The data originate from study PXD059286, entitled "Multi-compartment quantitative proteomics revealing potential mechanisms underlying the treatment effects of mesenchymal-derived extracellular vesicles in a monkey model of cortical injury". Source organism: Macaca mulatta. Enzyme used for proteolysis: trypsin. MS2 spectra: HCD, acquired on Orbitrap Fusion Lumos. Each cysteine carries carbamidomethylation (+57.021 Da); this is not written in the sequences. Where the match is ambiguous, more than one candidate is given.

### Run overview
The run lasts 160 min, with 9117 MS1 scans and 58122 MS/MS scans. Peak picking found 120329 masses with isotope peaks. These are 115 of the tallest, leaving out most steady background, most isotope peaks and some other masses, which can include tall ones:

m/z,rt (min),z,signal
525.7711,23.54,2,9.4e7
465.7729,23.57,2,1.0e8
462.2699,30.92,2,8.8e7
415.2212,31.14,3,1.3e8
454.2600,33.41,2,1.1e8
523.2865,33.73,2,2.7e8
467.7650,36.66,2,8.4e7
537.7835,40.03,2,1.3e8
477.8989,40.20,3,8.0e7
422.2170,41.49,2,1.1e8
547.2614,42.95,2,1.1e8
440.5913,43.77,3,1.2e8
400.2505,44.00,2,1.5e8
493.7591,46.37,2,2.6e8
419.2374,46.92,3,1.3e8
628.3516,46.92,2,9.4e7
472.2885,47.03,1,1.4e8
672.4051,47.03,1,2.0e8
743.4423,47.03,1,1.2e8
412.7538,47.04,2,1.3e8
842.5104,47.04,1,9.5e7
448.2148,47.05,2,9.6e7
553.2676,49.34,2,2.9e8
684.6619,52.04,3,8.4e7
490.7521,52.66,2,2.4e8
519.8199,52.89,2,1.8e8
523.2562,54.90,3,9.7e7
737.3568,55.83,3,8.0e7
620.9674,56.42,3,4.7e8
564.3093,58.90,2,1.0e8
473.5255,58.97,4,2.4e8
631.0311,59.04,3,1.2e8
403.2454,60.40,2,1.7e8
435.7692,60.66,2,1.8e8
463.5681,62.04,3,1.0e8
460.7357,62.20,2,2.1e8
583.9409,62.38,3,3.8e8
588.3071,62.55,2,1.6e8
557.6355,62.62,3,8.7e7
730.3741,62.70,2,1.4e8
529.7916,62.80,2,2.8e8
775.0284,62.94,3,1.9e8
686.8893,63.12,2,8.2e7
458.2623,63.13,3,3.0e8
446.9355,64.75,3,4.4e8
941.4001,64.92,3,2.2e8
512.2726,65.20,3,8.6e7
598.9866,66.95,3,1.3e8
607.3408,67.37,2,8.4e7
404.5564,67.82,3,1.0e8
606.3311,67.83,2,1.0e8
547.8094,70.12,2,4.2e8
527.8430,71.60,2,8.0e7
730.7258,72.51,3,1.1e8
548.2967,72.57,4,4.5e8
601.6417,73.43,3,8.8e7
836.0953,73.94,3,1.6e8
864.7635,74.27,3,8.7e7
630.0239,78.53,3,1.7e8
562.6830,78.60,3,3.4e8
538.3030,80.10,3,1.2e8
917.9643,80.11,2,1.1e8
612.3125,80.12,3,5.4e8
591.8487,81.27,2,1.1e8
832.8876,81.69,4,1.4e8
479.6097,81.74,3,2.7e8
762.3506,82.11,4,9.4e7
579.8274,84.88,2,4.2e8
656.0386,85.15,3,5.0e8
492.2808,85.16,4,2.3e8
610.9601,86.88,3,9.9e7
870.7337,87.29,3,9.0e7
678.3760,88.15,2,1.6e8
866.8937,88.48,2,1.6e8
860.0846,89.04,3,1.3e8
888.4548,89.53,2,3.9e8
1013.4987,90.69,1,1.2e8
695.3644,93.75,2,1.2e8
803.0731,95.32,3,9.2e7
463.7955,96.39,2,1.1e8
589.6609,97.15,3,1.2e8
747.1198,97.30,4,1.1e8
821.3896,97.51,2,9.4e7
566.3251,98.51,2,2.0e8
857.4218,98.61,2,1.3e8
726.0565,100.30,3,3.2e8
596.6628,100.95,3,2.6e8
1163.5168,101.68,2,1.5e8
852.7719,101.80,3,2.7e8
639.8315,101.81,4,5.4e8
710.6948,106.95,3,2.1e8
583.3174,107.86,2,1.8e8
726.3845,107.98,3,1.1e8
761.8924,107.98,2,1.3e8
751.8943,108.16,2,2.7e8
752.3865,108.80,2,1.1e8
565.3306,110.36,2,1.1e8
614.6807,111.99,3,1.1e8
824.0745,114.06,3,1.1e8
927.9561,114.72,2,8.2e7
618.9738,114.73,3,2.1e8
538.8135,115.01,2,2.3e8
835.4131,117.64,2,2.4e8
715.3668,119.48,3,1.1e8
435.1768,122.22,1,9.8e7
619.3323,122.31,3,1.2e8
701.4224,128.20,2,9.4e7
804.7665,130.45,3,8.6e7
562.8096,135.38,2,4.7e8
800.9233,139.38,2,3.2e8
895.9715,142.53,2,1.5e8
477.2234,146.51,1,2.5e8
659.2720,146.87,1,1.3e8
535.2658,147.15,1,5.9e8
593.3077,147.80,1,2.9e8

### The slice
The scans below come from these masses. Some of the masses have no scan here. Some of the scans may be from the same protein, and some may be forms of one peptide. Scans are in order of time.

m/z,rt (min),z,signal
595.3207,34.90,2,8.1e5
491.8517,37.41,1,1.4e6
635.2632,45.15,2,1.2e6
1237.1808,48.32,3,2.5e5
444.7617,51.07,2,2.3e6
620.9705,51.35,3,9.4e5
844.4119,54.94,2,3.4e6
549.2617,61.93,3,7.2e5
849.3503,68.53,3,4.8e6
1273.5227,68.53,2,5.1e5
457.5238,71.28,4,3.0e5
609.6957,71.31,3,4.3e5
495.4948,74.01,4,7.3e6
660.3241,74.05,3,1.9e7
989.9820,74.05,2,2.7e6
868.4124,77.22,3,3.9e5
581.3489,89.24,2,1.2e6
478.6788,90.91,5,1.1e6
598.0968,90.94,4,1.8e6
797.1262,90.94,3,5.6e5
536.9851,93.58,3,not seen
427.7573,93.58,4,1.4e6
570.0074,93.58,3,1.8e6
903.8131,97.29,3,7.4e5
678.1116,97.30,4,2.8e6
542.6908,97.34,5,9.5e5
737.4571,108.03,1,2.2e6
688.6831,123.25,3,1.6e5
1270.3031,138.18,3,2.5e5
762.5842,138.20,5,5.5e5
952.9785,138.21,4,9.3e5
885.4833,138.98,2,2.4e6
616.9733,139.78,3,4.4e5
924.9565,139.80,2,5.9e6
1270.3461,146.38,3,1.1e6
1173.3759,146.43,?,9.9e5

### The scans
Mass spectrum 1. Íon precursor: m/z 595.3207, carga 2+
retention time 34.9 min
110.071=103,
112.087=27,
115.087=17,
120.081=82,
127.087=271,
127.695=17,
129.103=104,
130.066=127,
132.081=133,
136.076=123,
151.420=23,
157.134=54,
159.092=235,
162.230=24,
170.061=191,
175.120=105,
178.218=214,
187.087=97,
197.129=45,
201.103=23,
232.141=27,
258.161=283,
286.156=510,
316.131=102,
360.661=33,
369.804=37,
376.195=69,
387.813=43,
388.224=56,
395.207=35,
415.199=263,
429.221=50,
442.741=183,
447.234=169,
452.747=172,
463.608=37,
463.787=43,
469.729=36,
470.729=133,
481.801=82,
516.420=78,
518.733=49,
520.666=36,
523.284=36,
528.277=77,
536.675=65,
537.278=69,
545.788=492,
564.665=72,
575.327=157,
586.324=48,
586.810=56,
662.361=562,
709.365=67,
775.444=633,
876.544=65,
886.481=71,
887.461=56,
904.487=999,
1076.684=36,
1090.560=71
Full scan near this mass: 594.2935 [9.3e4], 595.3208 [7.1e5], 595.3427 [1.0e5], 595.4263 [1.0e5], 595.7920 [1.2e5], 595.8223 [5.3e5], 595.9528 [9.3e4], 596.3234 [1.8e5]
Leading candidate: VWELSKANSR
P(correct): 99%
Marked peaks:
112.09  immonium R-NH3
159.09  immonium W
175.12  y_1
258.16  a_2
286.16  b_2
316.13  int(WE)
376.20  y_3
388.22  y_7++
415.20  b_3
429.22  y_4-H2O
447.23  y_4
452.75  y_8++
528.28  b_4
537.28  y_9-NH3++
545.79  y_9++
575.33  y_5
586.81  precursor-NH3++
662.36  y_6
775.44  y_7
886.48  y_8-H2O
887.46  y_8-NH3
904.49  y_8
1090.56  y_9

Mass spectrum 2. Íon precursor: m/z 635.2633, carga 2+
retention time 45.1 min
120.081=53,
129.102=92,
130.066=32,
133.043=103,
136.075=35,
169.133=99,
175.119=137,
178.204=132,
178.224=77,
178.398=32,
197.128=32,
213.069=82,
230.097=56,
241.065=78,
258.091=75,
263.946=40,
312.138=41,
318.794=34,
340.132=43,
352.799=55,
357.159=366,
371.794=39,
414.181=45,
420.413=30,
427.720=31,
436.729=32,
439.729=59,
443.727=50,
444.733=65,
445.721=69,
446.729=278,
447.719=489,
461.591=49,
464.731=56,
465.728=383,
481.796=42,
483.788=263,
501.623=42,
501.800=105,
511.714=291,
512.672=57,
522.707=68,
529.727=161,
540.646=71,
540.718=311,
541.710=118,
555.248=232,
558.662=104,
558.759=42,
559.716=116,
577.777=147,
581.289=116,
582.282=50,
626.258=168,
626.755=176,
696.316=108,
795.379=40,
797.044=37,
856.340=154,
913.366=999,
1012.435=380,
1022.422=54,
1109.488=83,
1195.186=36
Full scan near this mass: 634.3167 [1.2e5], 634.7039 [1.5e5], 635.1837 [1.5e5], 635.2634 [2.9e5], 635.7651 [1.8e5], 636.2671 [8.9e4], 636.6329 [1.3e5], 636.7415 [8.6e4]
Leading candidate: CPVGCDCFVR
P(correct): 99%
Marked peaks:
120.08  immonium F
133.04  a_1
169.13  int(PV-CO)
175.12  y_1
197.13  int(PV)
230.10  a_2
258.09  b_2
357.16  b_3
414.18  b_4
555.25  y_9++
581.29  y_4
626.26  precursor-H2O++
626.76  precursor-NH3++
696.32  y_5
856.34  y_6
913.37  y_7
1012.44  y_8
1109.49  y_9

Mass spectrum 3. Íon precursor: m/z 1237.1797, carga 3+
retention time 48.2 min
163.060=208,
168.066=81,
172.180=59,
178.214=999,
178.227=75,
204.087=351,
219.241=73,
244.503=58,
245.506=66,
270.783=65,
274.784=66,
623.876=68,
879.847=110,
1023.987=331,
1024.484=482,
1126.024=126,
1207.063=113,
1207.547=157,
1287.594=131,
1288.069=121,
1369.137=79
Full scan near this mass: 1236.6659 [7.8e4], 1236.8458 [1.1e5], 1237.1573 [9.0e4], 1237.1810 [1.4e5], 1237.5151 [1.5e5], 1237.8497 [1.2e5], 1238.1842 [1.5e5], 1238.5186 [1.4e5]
Leading candidate: none found

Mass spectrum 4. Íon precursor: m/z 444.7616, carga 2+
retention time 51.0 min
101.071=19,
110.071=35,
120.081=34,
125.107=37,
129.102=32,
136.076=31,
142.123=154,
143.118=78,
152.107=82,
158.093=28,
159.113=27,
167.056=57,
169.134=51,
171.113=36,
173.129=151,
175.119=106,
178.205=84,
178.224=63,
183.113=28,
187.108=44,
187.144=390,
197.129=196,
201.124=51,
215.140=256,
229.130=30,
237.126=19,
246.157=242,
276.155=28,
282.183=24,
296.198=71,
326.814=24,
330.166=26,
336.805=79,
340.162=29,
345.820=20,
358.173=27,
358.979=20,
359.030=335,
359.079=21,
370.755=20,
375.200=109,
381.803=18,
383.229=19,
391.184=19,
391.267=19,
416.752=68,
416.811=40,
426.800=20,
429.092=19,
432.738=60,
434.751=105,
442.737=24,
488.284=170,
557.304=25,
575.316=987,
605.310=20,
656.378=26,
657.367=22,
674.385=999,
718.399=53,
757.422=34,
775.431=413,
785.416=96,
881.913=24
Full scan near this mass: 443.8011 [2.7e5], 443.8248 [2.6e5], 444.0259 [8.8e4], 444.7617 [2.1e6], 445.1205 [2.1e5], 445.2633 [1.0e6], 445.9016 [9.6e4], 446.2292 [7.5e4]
Leading candidate: LTVSIEAR
P(correct): 99%
Marked peaks:
158.09  y_1-NH3
159.11  int(VS-CO)
173.13  int(TV-CO)
175.12  y_1
183.11  int(TV-H2O)
187.11  int(VS)
187.14  a_2
197.13  b_2-H2O
201.12  int(TV)
215.14  b_2
229.13  y_2-NH3
246.16  y_2
296.20  b_3-H2O
330.17  int(SIE)
358.17  y_3-NH3
375.20  y_3
383.23  b_4-H2O
488.28  y_4
557.30  y_5-H2O
575.32  y_5
656.38  y_6-H2O
674.39  y_6
757.42  y_7-H2O
775.43  y_7

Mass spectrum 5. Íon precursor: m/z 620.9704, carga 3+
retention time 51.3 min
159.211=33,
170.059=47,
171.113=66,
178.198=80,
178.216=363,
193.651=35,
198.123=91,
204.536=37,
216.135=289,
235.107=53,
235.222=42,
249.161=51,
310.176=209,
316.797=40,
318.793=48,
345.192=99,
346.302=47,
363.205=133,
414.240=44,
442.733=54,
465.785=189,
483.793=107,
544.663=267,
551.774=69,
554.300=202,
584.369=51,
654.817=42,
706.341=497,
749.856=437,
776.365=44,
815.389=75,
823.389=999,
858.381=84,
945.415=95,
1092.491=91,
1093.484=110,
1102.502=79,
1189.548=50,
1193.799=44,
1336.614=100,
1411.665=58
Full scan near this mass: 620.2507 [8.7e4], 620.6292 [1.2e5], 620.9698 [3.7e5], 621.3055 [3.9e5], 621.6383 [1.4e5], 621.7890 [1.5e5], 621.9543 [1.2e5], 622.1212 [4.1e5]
Leading candidate: SKFSPENTRMEPFYK
P(correct): 90%
Marked peaks:
198.12  b_2-H2O
216.14  b_2
235.11  int(FS)
310.18  y_2
345.19  b_3-H2O
363.21  b_3
554.30  y_4
706.34  y_11++
749.86  y_12++
776.37  b_13++
823.39  y_13++
1411.67  y_11

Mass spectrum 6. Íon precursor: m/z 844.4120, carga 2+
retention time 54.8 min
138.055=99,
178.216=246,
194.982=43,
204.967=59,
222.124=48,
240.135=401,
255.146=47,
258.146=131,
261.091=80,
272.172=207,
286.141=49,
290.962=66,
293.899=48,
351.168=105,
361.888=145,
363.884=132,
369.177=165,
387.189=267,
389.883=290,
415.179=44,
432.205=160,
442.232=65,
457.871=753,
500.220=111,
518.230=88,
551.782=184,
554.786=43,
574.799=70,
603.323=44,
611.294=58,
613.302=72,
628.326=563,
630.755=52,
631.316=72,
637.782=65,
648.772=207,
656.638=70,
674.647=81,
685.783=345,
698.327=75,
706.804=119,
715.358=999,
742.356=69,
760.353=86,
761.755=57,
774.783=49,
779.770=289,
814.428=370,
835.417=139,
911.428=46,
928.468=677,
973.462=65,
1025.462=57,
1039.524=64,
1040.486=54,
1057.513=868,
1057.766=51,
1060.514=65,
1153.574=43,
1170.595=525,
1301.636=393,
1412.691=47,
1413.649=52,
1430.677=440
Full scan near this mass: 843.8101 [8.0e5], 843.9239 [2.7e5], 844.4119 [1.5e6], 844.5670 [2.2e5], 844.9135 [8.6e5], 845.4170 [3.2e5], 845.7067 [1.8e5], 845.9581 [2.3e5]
Leading candidate: unassigned

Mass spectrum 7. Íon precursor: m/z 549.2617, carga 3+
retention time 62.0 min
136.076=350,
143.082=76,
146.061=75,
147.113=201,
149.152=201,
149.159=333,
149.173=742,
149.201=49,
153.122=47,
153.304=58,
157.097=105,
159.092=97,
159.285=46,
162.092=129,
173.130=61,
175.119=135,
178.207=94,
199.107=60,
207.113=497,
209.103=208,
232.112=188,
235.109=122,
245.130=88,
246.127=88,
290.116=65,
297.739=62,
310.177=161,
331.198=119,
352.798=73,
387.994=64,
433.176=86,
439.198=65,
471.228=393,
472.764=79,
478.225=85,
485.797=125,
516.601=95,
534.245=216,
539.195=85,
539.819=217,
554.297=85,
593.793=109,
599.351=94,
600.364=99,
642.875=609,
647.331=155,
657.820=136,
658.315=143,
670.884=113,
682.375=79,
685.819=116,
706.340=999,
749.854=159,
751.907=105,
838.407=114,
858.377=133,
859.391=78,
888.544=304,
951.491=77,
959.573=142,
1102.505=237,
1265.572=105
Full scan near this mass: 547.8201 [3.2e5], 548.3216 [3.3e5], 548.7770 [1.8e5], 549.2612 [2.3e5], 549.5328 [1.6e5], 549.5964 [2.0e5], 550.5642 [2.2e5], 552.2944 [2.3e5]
Against scan 5, this peptide measures about 215.13 Da lighter. Recurring here: that scan's y_2, y_4, y_11++ and y_12++.
Leading candidate: FSPENTRMEPFYK
P(correct): 99%
Marked peaks:
136.08  immonium Y
147.11  y_1
207.11  a_2
235.11  b_2
310.18  y_2
471.23  y_11+++
554.30  y_4
706.34  y_11++
749.85  y_12++

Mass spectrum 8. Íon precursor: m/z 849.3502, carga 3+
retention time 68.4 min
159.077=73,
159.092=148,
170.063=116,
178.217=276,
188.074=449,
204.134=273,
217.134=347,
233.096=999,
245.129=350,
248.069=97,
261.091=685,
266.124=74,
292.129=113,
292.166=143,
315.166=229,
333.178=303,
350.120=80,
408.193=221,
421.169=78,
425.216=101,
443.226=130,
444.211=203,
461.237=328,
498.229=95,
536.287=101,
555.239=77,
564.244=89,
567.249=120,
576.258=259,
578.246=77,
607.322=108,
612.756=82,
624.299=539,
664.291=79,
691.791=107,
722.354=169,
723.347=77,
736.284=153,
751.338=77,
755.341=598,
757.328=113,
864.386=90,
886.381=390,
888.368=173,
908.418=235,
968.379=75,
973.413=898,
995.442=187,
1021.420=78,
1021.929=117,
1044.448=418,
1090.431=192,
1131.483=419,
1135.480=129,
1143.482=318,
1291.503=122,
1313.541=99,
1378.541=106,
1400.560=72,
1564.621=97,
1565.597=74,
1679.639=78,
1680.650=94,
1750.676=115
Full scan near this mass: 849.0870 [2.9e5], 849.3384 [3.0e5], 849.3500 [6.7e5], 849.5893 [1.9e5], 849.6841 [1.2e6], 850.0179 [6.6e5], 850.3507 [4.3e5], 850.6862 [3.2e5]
Leading candidate: MEPFYKADGESCSASMMYQEGK
P(correct): 99%
Marked peaks:
159.08  int(SA)
204.13  y_2
217.13  int(PF-CO)
233.10  a_2
245.13  int(PF)
248.07  int(SC)
261.09  b_2
292.13  int(YQ)
292.17  int(YK)
315.17  y_3-H2O
333.18  y_3
350.12  int(SMM)
408.19  int(PFY)
421.17  int(YQE)
443.23  y_4-H2O
444.21  y_4-NH3
461.24  y_4
536.29  int(PFYK)
607.32  int(PFYKA)
624.30  y_5
722.35  int(PFYKAD)
755.34  y_6
886.38  y_7
973.41  y_8
1021.42  y_18++
1021.93  y_18++ isotope
1044.45  y_9
1131.48  y_10
1143.48  y_20++
1291.50  y_11
1378.54  y_12
1564.62  y_14
1679.64  y_15
1680.65  y_15 isotope
1750.68  y_16

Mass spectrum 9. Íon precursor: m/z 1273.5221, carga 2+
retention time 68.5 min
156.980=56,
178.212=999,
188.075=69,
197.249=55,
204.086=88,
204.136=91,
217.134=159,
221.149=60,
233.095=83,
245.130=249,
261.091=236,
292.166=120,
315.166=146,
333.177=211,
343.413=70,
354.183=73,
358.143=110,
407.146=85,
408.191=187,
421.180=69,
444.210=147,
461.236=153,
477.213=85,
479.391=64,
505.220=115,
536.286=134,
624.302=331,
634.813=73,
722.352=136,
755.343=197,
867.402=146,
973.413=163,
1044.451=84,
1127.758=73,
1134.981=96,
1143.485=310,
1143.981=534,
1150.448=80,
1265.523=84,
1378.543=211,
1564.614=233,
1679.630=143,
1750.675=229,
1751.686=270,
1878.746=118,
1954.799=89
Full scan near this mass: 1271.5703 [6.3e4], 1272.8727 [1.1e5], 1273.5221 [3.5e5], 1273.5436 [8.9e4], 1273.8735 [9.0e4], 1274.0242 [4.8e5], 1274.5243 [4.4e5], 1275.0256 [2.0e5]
Same neutral mass as scan 8, in a different charge state and at about the same time. Shared peaks include scan 8's y_6, y_8, y_9, y_12, y_14, y_15, y_16 and y_20++.
Leading candidate: MEPFYKADGESCSASMMYQEGK
P(correct): 99%
Marked peaks:
204.14  y_2
217.13  int(PF-CO)
233.10  a_2
245.13  int(PF)
261.09  b_2
292.17  int(YK)
315.17  y_3-H2O
333.18  y_3
358.14  b_3
408.19  int(PFY)
444.21  y_4-NH3
461.24  y_4
505.22  b_4
536.29  int(PFYK)
624.30  y_5
722.35  int(PFYKAD)
755.34  y_6
867.40  b_7
973.41  y_8
1044.45  y_9
1134.98  y_20-NH3++
1143.49  y_20++
1143.98  y_20++ isotope
1378.54  y_12
1564.61  y_14
1679.63  y_15
1750.68  y_16
1751.69  y_16 isotope
1878.75  y_17

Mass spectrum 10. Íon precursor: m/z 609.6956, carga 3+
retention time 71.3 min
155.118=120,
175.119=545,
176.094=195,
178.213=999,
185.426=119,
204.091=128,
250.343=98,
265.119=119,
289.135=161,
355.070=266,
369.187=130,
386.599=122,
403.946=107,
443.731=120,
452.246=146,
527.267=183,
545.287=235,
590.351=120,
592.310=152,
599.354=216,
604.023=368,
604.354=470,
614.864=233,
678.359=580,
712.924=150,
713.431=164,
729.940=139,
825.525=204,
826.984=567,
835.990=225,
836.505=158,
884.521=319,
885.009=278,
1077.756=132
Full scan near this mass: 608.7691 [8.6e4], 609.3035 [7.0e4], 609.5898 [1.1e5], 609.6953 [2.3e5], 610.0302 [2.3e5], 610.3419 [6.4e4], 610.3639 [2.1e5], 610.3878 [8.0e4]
Leading candidate: RPDRLQHVLLPVLDR
P(correct): 99%
Marked peaks:
175.12  y_1
176.09  b_3-H2O++
369.19  b_3
443.73  b_7-NH3++
452.25  b_7++
599.35  y_5
604.02  precursor-NH3+++
604.35  precursor-NH3+++ isotope
614.86  b_10++
712.92  b_12++
713.43  b_12++ isotope
729.94  y_12++
825.53  y_7
826.98  b_14++
835.99  y_14++

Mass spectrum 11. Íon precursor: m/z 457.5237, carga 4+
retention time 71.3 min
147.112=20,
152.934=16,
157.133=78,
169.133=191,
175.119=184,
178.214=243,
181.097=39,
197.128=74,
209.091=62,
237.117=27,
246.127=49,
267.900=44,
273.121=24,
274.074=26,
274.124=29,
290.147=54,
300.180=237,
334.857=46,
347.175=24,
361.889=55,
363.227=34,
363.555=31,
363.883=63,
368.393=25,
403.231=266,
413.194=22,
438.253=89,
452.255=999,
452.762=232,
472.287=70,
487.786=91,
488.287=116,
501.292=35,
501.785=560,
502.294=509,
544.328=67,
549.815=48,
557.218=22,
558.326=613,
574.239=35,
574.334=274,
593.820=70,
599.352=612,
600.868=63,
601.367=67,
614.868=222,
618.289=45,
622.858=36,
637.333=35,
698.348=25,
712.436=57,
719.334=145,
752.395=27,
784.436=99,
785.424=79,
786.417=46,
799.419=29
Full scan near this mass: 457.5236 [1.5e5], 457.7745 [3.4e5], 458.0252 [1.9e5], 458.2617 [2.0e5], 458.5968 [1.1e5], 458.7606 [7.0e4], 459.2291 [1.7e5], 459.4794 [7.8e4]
Same neutral mass as scan 10, at another charge and at about the same time. The peaks in common include scan 10's b_10++, y_1 and y_5.
Leading candidate: RPDRLQHVLLPVLDR
P(correct): 99%
Marked peaks:
169.13  int(PV-CO)
175.12  y_1
197.13  int(PV)
273.12  y_2-NH3
290.15  y_2
300.18  y_5++
334.86  b_8+++
403.23  y_3
501.79  b_8++
549.82  b_9-NH3++
558.33  b_9++
599.35  y_5
614.87  b_10++
712.44  y_6

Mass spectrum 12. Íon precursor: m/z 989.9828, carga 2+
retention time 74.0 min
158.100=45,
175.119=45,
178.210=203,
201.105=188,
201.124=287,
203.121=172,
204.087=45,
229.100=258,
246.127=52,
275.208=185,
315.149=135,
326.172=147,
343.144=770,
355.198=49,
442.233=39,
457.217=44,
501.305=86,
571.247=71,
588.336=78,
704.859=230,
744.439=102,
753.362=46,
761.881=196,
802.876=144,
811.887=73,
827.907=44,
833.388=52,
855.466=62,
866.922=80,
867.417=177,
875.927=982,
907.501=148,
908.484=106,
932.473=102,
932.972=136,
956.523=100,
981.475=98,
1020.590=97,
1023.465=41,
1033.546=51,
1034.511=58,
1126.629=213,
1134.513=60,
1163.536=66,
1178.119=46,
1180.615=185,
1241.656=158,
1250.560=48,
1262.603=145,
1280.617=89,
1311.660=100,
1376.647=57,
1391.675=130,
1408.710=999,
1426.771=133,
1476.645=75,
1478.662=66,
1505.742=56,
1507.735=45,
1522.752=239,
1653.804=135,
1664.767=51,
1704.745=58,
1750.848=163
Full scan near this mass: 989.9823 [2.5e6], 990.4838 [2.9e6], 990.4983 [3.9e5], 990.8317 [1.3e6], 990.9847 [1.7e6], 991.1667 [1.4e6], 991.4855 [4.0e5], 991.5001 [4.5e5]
Leading candidate: DIPMNPMCIYRSPEKK
P(correct): 99%
Marked peaks:
201.11  int(PM-CO)
201.12  a_2
229.10  int(PM)
275.21  y_2
326.17  b_3
343.14  int(PMN)
355.20  int(PEK)
442.23  int(SPEK)
457.22  b_4
501.31  y_4
588.34  y_5
704.86  y_11++
744.44  y_6
753.36  y_12-NH3++
761.88  y_12++
866.92  y_14-H2O++
867.42  y_14-NH3++
875.93  y_14++
907.50  y_7
932.47  y_15++
932.97  y_15++ isotope
981.48  precursor-NH3++
1020.59  y_8
1180.62  y_9
1311.66  y_10
1391.68  y_11-NH3
1408.71  y_11
1478.66  b_12
1522.75  y_12
1653.80  y_13
1704.75  b_14
1750.85  y_14
Apparently also in the isolation window: MVQQECKHFQNLGKDGLTYQYLIR [z=3] - y_1 175.12, y_7 956.52, y_9 1126.63, y_10 1241.66, y_12 1426.77

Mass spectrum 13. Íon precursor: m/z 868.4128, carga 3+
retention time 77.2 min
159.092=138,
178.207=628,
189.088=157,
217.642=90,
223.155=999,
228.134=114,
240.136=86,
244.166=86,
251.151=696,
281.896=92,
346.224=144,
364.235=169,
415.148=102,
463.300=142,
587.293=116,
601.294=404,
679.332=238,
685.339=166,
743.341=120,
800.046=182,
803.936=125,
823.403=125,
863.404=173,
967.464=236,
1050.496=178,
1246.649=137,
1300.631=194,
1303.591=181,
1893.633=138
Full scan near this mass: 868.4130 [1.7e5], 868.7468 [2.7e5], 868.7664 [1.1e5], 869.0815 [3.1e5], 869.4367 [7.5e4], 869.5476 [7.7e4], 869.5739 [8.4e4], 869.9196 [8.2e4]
Leading candidate: HIIVACEGSPHVPVHFDASVEDST
P(correct): 90%
Marked peaks:
189.09  y_2-H2O
223.16  a_2
251.15  b_2
346.22  b_3-H2O
364.24  b_3
463.30  b_4
601.29  b_11++
823.40  b_7
967.46  b_9
1300.63  b_12
1303.59  y_12

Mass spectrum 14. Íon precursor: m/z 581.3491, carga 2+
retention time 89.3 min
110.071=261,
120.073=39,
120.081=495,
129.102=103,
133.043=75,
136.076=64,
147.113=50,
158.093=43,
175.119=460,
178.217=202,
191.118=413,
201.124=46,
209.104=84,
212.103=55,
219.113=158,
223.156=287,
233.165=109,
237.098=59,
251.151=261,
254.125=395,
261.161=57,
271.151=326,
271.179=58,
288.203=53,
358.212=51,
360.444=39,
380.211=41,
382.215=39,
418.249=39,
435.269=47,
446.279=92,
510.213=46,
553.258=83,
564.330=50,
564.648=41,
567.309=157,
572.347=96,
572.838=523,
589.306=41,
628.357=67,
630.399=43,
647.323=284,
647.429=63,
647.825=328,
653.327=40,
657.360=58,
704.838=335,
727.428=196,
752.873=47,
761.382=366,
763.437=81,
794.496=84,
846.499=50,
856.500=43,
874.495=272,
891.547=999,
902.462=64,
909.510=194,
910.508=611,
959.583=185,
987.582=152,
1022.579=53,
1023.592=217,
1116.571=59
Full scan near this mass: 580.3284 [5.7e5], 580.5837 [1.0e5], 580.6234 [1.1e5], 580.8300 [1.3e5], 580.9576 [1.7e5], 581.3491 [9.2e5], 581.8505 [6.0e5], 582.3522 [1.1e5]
Leading candidate: NRPFLVFIR
P(correct): 99%
Marked peaks:
120.08  immonium F
158.09  y_1-NH3
175.12  y_1
233.17  int(FL-CO)
254.13  b_2-NH3
261.16  int(FL)
271.15  b_2
271.18  y_2-NH3
288.20  y_2
358.21  int(PFL)
418.25  y_3-NH3
435.27  y_3
446.28  y_7++
572.35  precursor-H2O++
572.84  precursor-NH3++
628.36  b_5
630.40  y_5-NH3
647.43  y_5
727.43  b_6
794.50  y_6
846.50  a_7
874.50  b_7
891.55  y_7
959.58  a_8
987.58  b_8

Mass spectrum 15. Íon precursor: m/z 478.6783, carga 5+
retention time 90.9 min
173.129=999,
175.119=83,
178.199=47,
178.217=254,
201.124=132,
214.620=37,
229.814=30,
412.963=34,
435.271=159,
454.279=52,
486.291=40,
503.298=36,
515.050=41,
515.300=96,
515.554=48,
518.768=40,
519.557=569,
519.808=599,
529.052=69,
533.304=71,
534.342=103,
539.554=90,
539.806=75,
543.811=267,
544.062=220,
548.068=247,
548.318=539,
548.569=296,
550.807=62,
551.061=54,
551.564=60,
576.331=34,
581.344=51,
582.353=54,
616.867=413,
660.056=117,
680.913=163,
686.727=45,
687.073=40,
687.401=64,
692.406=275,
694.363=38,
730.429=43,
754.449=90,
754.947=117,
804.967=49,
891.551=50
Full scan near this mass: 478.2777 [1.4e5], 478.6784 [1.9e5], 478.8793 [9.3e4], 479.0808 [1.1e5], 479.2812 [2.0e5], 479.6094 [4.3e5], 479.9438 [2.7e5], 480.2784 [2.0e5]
Compared with scan 14, this peptide measures about 1227.67 Da heavier. Shared peaks include that scan's y_1, y_3 and y_7.
Leading candidate: SLNPNRVTFKANRPFLVFIR
P(correct): 99%
Marked peaks:
173.13  a_2
175.12  y_1
201.12  b_2
435.27  y_3
454.28  y_11+++
503.30  y_12+++
534.34  y_4
581.34  y_9++
616.87  y_10++
660.06  y_16+++
680.91  y_11++
692.41  y_17+++
730.43  y_18+++
754.45  y_12++
754.95  y_12++ isotope
804.97  y_13++
891.55  y_7

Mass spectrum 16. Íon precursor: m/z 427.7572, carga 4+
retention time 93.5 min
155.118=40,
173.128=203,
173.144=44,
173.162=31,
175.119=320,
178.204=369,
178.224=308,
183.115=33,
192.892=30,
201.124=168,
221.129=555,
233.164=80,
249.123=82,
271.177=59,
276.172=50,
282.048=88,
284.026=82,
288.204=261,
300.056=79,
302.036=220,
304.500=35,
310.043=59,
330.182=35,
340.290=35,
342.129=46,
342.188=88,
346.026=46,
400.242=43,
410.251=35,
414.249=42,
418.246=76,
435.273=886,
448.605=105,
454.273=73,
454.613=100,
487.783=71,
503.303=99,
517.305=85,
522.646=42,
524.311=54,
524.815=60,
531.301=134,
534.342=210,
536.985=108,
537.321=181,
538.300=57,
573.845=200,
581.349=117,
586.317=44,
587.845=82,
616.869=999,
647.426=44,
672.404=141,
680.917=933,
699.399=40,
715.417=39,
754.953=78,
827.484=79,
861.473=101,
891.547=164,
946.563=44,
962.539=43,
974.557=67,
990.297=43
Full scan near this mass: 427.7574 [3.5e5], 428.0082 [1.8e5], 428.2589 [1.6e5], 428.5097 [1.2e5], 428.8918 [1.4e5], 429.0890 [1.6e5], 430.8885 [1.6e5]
Relative to scan 14, the neutral mass is about 546.32 Da heavier. Shared peaks include that scan's y_1, y_2, y_3, y_5 and y_7.
Leading candidate: VTFKANRPFLVFIR
P(correct): 99%
Marked peaks:
173.13  a_2
175.12  y_1
183.12  b_2-H2O
201.12  b_2
221.13  int(TF-CO)
249.12  int(TF)
271.18  y_2-NH3
276.17  int(FK)
288.20  y_2
330.18  b_3-H2O
342.19  int(ANR)
418.25  y_3-NH3
435.27  y_3
503.30  y_12+++
531.30  b_9++
534.34  y_4
536.99  y_13+++
537.32  y_13+++ isotope
581.35  y_9++
587.85  b_10++
616.87  y_10++
647.43  y_5
672.40  y_11-NH3++
680.92  y_11++
891.55  y_7

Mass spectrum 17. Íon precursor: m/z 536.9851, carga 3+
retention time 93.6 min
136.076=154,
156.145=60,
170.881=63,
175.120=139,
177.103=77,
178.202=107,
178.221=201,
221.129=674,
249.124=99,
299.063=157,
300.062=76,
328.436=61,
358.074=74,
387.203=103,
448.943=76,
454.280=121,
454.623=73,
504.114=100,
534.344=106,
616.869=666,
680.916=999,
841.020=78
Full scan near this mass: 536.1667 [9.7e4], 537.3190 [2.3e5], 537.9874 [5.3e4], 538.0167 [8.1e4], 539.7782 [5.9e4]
Against scan 16, this peptide measures about 99.07 Da lighter. The peaks in common include scan 16's y_1, y_4, y_10++ and y_11++.
Leading candidate: TFKANRPFLVFIR
P(correct): 85%
Marked peaks:
175.12  y_1
221.13  a_2
249.12  b_2
454.28  y_11+++
534.34  y_4
616.87  y_10++
680.92  y_11++

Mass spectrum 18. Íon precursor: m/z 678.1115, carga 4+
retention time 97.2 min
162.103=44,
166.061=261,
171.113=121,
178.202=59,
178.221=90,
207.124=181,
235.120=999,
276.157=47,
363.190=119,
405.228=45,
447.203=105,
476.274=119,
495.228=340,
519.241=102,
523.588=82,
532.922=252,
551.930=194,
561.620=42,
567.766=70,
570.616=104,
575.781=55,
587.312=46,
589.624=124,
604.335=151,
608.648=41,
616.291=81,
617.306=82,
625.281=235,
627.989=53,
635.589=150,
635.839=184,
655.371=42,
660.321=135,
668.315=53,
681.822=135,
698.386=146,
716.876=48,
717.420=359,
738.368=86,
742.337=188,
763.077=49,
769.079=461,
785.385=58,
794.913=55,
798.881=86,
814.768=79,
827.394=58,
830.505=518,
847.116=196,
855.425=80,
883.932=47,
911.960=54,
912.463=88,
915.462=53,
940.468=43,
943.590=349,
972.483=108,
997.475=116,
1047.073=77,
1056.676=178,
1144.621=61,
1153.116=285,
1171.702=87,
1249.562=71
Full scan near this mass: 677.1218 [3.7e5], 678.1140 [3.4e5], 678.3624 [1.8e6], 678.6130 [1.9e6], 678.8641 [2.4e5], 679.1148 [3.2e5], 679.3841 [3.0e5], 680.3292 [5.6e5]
Leading candidate: AVPHPDSRPDTIDHDLLLLQLSEK
P(correct): 99%
Marked peaks:
171.11  b_2
207.12  int(PH-CO)
235.12  int(PH)
276.16  y_2
363.19  y_3
405.23  b_4
447.20  int(PHPD)
476.27  y_4
551.93  b_15+++
587.31  y_5-NH3
589.62  b_16+++
604.34  y_5
617.31  b_6
635.59  y_22++++
635.84  y_22++++ isotope
698.39  y_18+++
717.42  y_6
769.08  y_20+++
814.77  y_21+++
827.39  b_15++
830.51  y_7
847.12  y_22+++
883.93  b_16++
940.47  b_17++
943.59  y_8
1047.07  y_18++
1056.68  y_9
1153.12  y_20++
1171.70  y_10

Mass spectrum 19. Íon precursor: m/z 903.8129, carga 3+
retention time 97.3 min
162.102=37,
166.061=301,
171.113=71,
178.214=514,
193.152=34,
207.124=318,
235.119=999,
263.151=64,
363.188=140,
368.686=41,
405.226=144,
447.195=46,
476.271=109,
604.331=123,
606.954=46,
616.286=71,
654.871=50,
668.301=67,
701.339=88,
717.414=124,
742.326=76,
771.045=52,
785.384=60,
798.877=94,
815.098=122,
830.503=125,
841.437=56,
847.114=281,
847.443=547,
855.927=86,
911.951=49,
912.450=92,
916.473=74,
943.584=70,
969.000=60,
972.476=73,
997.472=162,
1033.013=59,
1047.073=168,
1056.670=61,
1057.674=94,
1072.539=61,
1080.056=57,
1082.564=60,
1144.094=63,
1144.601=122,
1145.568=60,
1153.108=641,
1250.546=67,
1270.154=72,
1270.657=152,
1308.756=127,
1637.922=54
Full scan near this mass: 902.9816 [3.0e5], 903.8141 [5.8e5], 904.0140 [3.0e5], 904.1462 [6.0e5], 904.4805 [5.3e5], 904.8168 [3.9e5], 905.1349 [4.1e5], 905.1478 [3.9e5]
Same neutral mass as scan 18, at another charge and at about the same time. Recurring here: scan 18's y_5, y_6, y_7, y_8, y_9, y_18++, y_20++ and y_22+++.
Leading candidate: AVPHPDSRPDTIDHDLLLLQLSEK
P(correct): 99%
Marked peaks:
171.11  b_2
363.19  y_3
405.23  b_4
476.27  y_4
604.33  y_5
654.87  y_11++
668.30  int(PDSRPD)
701.34  b_13++
717.41  y_6
830.50  y_7
847.11  y_22+++
847.44  y_22+++ isotope
943.58  y_8
1047.07  y_18++
1056.67  y_9
1144.09  y_20-H2O++
1144.60  y_20-NH3++
1153.11  y_20++
1270.15  y_22++
1270.66  y_22++ isotope
1308.76  y_11
1637.92  y_14

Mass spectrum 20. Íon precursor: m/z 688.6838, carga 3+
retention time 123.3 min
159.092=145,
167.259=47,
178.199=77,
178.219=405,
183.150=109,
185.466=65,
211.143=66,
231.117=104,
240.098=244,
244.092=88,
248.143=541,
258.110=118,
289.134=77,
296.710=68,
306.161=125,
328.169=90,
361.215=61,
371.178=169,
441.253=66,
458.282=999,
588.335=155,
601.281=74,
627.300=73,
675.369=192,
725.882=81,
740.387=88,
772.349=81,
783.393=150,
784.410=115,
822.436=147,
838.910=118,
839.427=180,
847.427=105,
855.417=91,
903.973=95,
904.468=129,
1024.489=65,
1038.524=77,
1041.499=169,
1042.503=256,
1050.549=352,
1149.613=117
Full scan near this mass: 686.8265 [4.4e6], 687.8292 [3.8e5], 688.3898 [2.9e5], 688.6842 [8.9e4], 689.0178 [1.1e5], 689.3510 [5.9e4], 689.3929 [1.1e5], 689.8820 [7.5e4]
Leading candidate: EQLQDMGLVDLFSPEKSK
P(correct): 99%
Marked peaks:
240.10  b_2-H2O
258.11  b_2
588.34  y_5
675.37  y_6
725.88  y_13++
783.39  y_14++
822.44  y_7
838.91  y_15-NH3++
847.43  y_15++
903.97  y_16++
904.47  y_16++ isotope
1050.55  y_9
1149.61  y_10

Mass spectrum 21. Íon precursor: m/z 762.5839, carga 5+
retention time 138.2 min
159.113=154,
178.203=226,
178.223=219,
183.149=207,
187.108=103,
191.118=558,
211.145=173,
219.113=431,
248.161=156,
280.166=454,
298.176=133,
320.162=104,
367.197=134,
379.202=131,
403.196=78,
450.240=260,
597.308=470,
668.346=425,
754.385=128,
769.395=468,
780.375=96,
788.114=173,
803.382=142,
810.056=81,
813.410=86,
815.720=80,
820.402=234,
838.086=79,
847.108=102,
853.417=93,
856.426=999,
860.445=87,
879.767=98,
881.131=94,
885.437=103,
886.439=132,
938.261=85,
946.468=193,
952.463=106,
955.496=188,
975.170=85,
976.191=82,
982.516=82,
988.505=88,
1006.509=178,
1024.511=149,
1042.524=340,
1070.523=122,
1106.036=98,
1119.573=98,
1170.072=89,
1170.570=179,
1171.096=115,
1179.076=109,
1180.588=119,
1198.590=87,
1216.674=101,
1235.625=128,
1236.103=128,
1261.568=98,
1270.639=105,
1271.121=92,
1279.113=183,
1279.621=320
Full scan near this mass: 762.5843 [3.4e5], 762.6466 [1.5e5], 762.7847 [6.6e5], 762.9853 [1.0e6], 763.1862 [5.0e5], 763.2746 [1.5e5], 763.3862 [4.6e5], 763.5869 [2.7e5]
Leading candidate: FATTFYQHLADSKNDKDNIFLSPLSVSTAFAMTK
P(correct): 90%
Marked peaks:
159.11  int(SV-CO)
183.15  int(PL-CO)
187.11  int(SV)
191.12  a_2
211.15  int(PL)
219.11  b_2
248.16  y_2
280.17  int(LSP-H2O)
298.18  int(LSP)
320.16  b_3
379.20  y_3
403.20  b_4-H2O
450.24  y_4
597.31  y_5
668.35  y_6
769.40  y_7
856.43  y_8
885.44  b_23+++
955.50  y_9
1024.51  y_10-H2O
1042.52  y_10
1170.07  b_20-H2O++
1170.57  b_20-H2O++ isotope
1179.08  b_20++
1180.59  b_10

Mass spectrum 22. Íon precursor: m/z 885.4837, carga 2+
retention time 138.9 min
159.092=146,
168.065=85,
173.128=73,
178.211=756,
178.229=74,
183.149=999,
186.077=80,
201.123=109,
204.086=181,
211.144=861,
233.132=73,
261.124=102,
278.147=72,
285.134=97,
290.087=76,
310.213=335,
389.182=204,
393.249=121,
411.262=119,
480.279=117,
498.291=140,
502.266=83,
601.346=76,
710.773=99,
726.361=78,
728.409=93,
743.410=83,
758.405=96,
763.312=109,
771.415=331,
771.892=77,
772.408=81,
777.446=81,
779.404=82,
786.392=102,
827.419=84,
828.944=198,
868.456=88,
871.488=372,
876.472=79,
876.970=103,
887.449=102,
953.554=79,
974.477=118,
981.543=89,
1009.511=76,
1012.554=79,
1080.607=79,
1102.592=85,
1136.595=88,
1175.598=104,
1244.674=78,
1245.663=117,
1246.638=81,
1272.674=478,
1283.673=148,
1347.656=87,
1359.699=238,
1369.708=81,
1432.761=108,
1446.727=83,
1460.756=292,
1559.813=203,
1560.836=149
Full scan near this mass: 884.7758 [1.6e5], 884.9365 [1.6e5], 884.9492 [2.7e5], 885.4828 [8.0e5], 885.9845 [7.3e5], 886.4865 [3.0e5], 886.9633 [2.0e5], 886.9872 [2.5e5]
Leading candidate: LPVNGFRSYVDLYVK
P(correct): 90%
Marked peaks:
183.15  a_2
211.14  b_2
310.21  b_3
771.42  y_13-H2O++
828.94  y_14++
871.49  b_8
876.47  precursor-H2O++
876.97  precursor-NH3++
1272.67  y_10-NH3
1460.76  y_12
1559.81  y_13

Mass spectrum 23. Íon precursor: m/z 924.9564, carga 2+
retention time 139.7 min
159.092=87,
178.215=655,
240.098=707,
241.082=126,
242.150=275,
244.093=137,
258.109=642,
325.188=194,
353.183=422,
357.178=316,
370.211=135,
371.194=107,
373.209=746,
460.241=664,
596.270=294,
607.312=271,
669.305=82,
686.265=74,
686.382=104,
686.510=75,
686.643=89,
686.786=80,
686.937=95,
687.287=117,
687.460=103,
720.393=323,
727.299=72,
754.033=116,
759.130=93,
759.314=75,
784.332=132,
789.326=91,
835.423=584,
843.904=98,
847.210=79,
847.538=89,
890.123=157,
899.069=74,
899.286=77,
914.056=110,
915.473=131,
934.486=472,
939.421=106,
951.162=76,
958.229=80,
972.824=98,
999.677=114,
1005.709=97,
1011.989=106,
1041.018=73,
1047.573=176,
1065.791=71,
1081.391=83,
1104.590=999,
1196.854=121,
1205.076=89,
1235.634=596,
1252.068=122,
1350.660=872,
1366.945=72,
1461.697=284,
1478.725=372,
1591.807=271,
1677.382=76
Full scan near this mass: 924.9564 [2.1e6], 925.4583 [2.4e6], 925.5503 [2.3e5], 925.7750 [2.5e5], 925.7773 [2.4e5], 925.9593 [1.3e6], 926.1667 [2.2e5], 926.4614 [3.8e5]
Relative to scan 20, this peptide measures about 215.13 Da lighter. Shared peaks include that scan's b_2. Moved by the same mass: that scan's y_5 to 373.21 (y_3 here), y_6 to 460.24 (y_4 here), y_7 to 607.31 (y_5 here), y_9 to 835.42 (y_7 here), y_10 to 934.49 (y_8 here).
Leading candidate: EQLQDMGLVDLFSPEK
P(correct): 99%
Marked peaks:
240.10  b_2-H2O
241.08  b_2-NH3
242.15  int(QL)
244.09  int(QD)
258.11  b_2
353.18  b_3-H2O
357.18  int(LQD)
370.21  int(QLQ)
371.19  b_3
373.21  y_3
460.24  y_4
596.27  b_5-H2O
607.31  y_5
720.39  y_6
784.33  b_7-H2O
835.42  y_7
934.49  y_8
1047.57  y_9
1104.59  y_10
1235.63  y_11
1350.66  y_12
1461.70  y_13-NH3
1478.73  y_13
1591.81  y_14

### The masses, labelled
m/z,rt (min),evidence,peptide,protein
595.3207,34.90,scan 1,VWELSKANSR,SERPINC1
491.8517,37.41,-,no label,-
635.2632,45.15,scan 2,CPVGCDCFVR,CPN2
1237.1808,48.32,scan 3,no label,-
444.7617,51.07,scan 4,LTVSIEAR,CPN2
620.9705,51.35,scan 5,SKFSPENTRMEPFYK,SERPINC1
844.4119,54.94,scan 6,no label,-
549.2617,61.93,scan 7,FSPENTRMEPFYK,SERPINC1
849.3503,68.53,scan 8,MEPFYKADGESCSASMMYQEGK,SERPINC1
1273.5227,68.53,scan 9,MEPFYKADGESCSASMMYQEGK,SERPINC1
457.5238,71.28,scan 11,RPDRLQHVLLPVLDR,CFD
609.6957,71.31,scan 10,RPDRLQHVLLPVLDR,CFD
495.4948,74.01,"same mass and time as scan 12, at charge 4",DIPMNPMCIYRSPEKK,SERPINC1
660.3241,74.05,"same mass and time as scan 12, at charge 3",DIPMNPMCIYRSPEKK,SERPINC1
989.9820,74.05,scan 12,DIPMNPMCIYRSPEKK,SERPINC1
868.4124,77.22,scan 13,HIIVACEGSPHVPVHFDASVEDST,RNASE1
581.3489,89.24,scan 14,NRPFLVFIR,SERPINC1
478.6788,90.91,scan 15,SLNPNRVTFKANRPFLVFIR,SERPINC1
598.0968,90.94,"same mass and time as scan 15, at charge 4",SLNPNRVTFKANRPFLVFIR,SERPINC1
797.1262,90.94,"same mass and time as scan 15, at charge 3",SLNPNRVTFKANRPFLVFIR,SERPINC1
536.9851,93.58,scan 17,TFKANRPFLVFIR,SERPINC1
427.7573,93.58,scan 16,VTFKANRPFLVFIR,SERPINC1
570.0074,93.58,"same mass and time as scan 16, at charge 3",VTFKANRPFLVFIR,SERPINC1
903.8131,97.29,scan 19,AVPHPDSRPDTIDHDLLLLQLSEK,CFD
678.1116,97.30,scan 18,AVPHPDSRPDTIDHDLLLLQLSEK,CFD
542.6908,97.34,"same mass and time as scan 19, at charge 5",AVPHPDSRPDTIDHDLLLLQLSEK,CFD
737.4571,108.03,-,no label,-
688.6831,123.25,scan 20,EQLQDMGLVDLFSPEKSK,SERPINC1
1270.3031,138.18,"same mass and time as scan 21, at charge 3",FATTFYQHLADSKNDKDNIFLSPLSVSTAFAMTK,SERPINC1
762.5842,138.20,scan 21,FATTFYQHLADSKNDKDNIFLSPLSVSTAFAMTK,SERPINC1
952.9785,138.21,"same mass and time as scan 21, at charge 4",FATTFYQHLADSKNDKDNIFLSPLSVSTAFAMTK,SERPINC1
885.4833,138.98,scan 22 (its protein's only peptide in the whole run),LPVNGFRSYVDLYVK,TOP2B (rests on one peptide)
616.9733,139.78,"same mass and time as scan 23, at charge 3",EQLQDMGLVDLFSPEK,SERPINC1
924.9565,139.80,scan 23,EQLQDMGLVDLFSPEK,SERPINC1
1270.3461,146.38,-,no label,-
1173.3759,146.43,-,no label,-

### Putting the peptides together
- Scans 1, 5, 7, 8, 9, 12, 14, 15, 16, 17, 20, 21 and 23: 12 peptides of Antithrombin-III (SERPINC1, A0N066). These scans cover residues 46-61, 80-123, 259-289, 365-382 and 426-445 of its 464 residues.
- Scans 2 and 4: 2 peptides of Carboxypeptidase N subunit 2 (CPN2, F7B749). These scans cover residues 22-31 and 534-541 of its 545 residues.
- Scans 10, 11, 18 and 19: 2 peptides of Complement factor D (CFD, F6YBP7). These scans cover residues 107-130 and 169-183 of its 260 residues.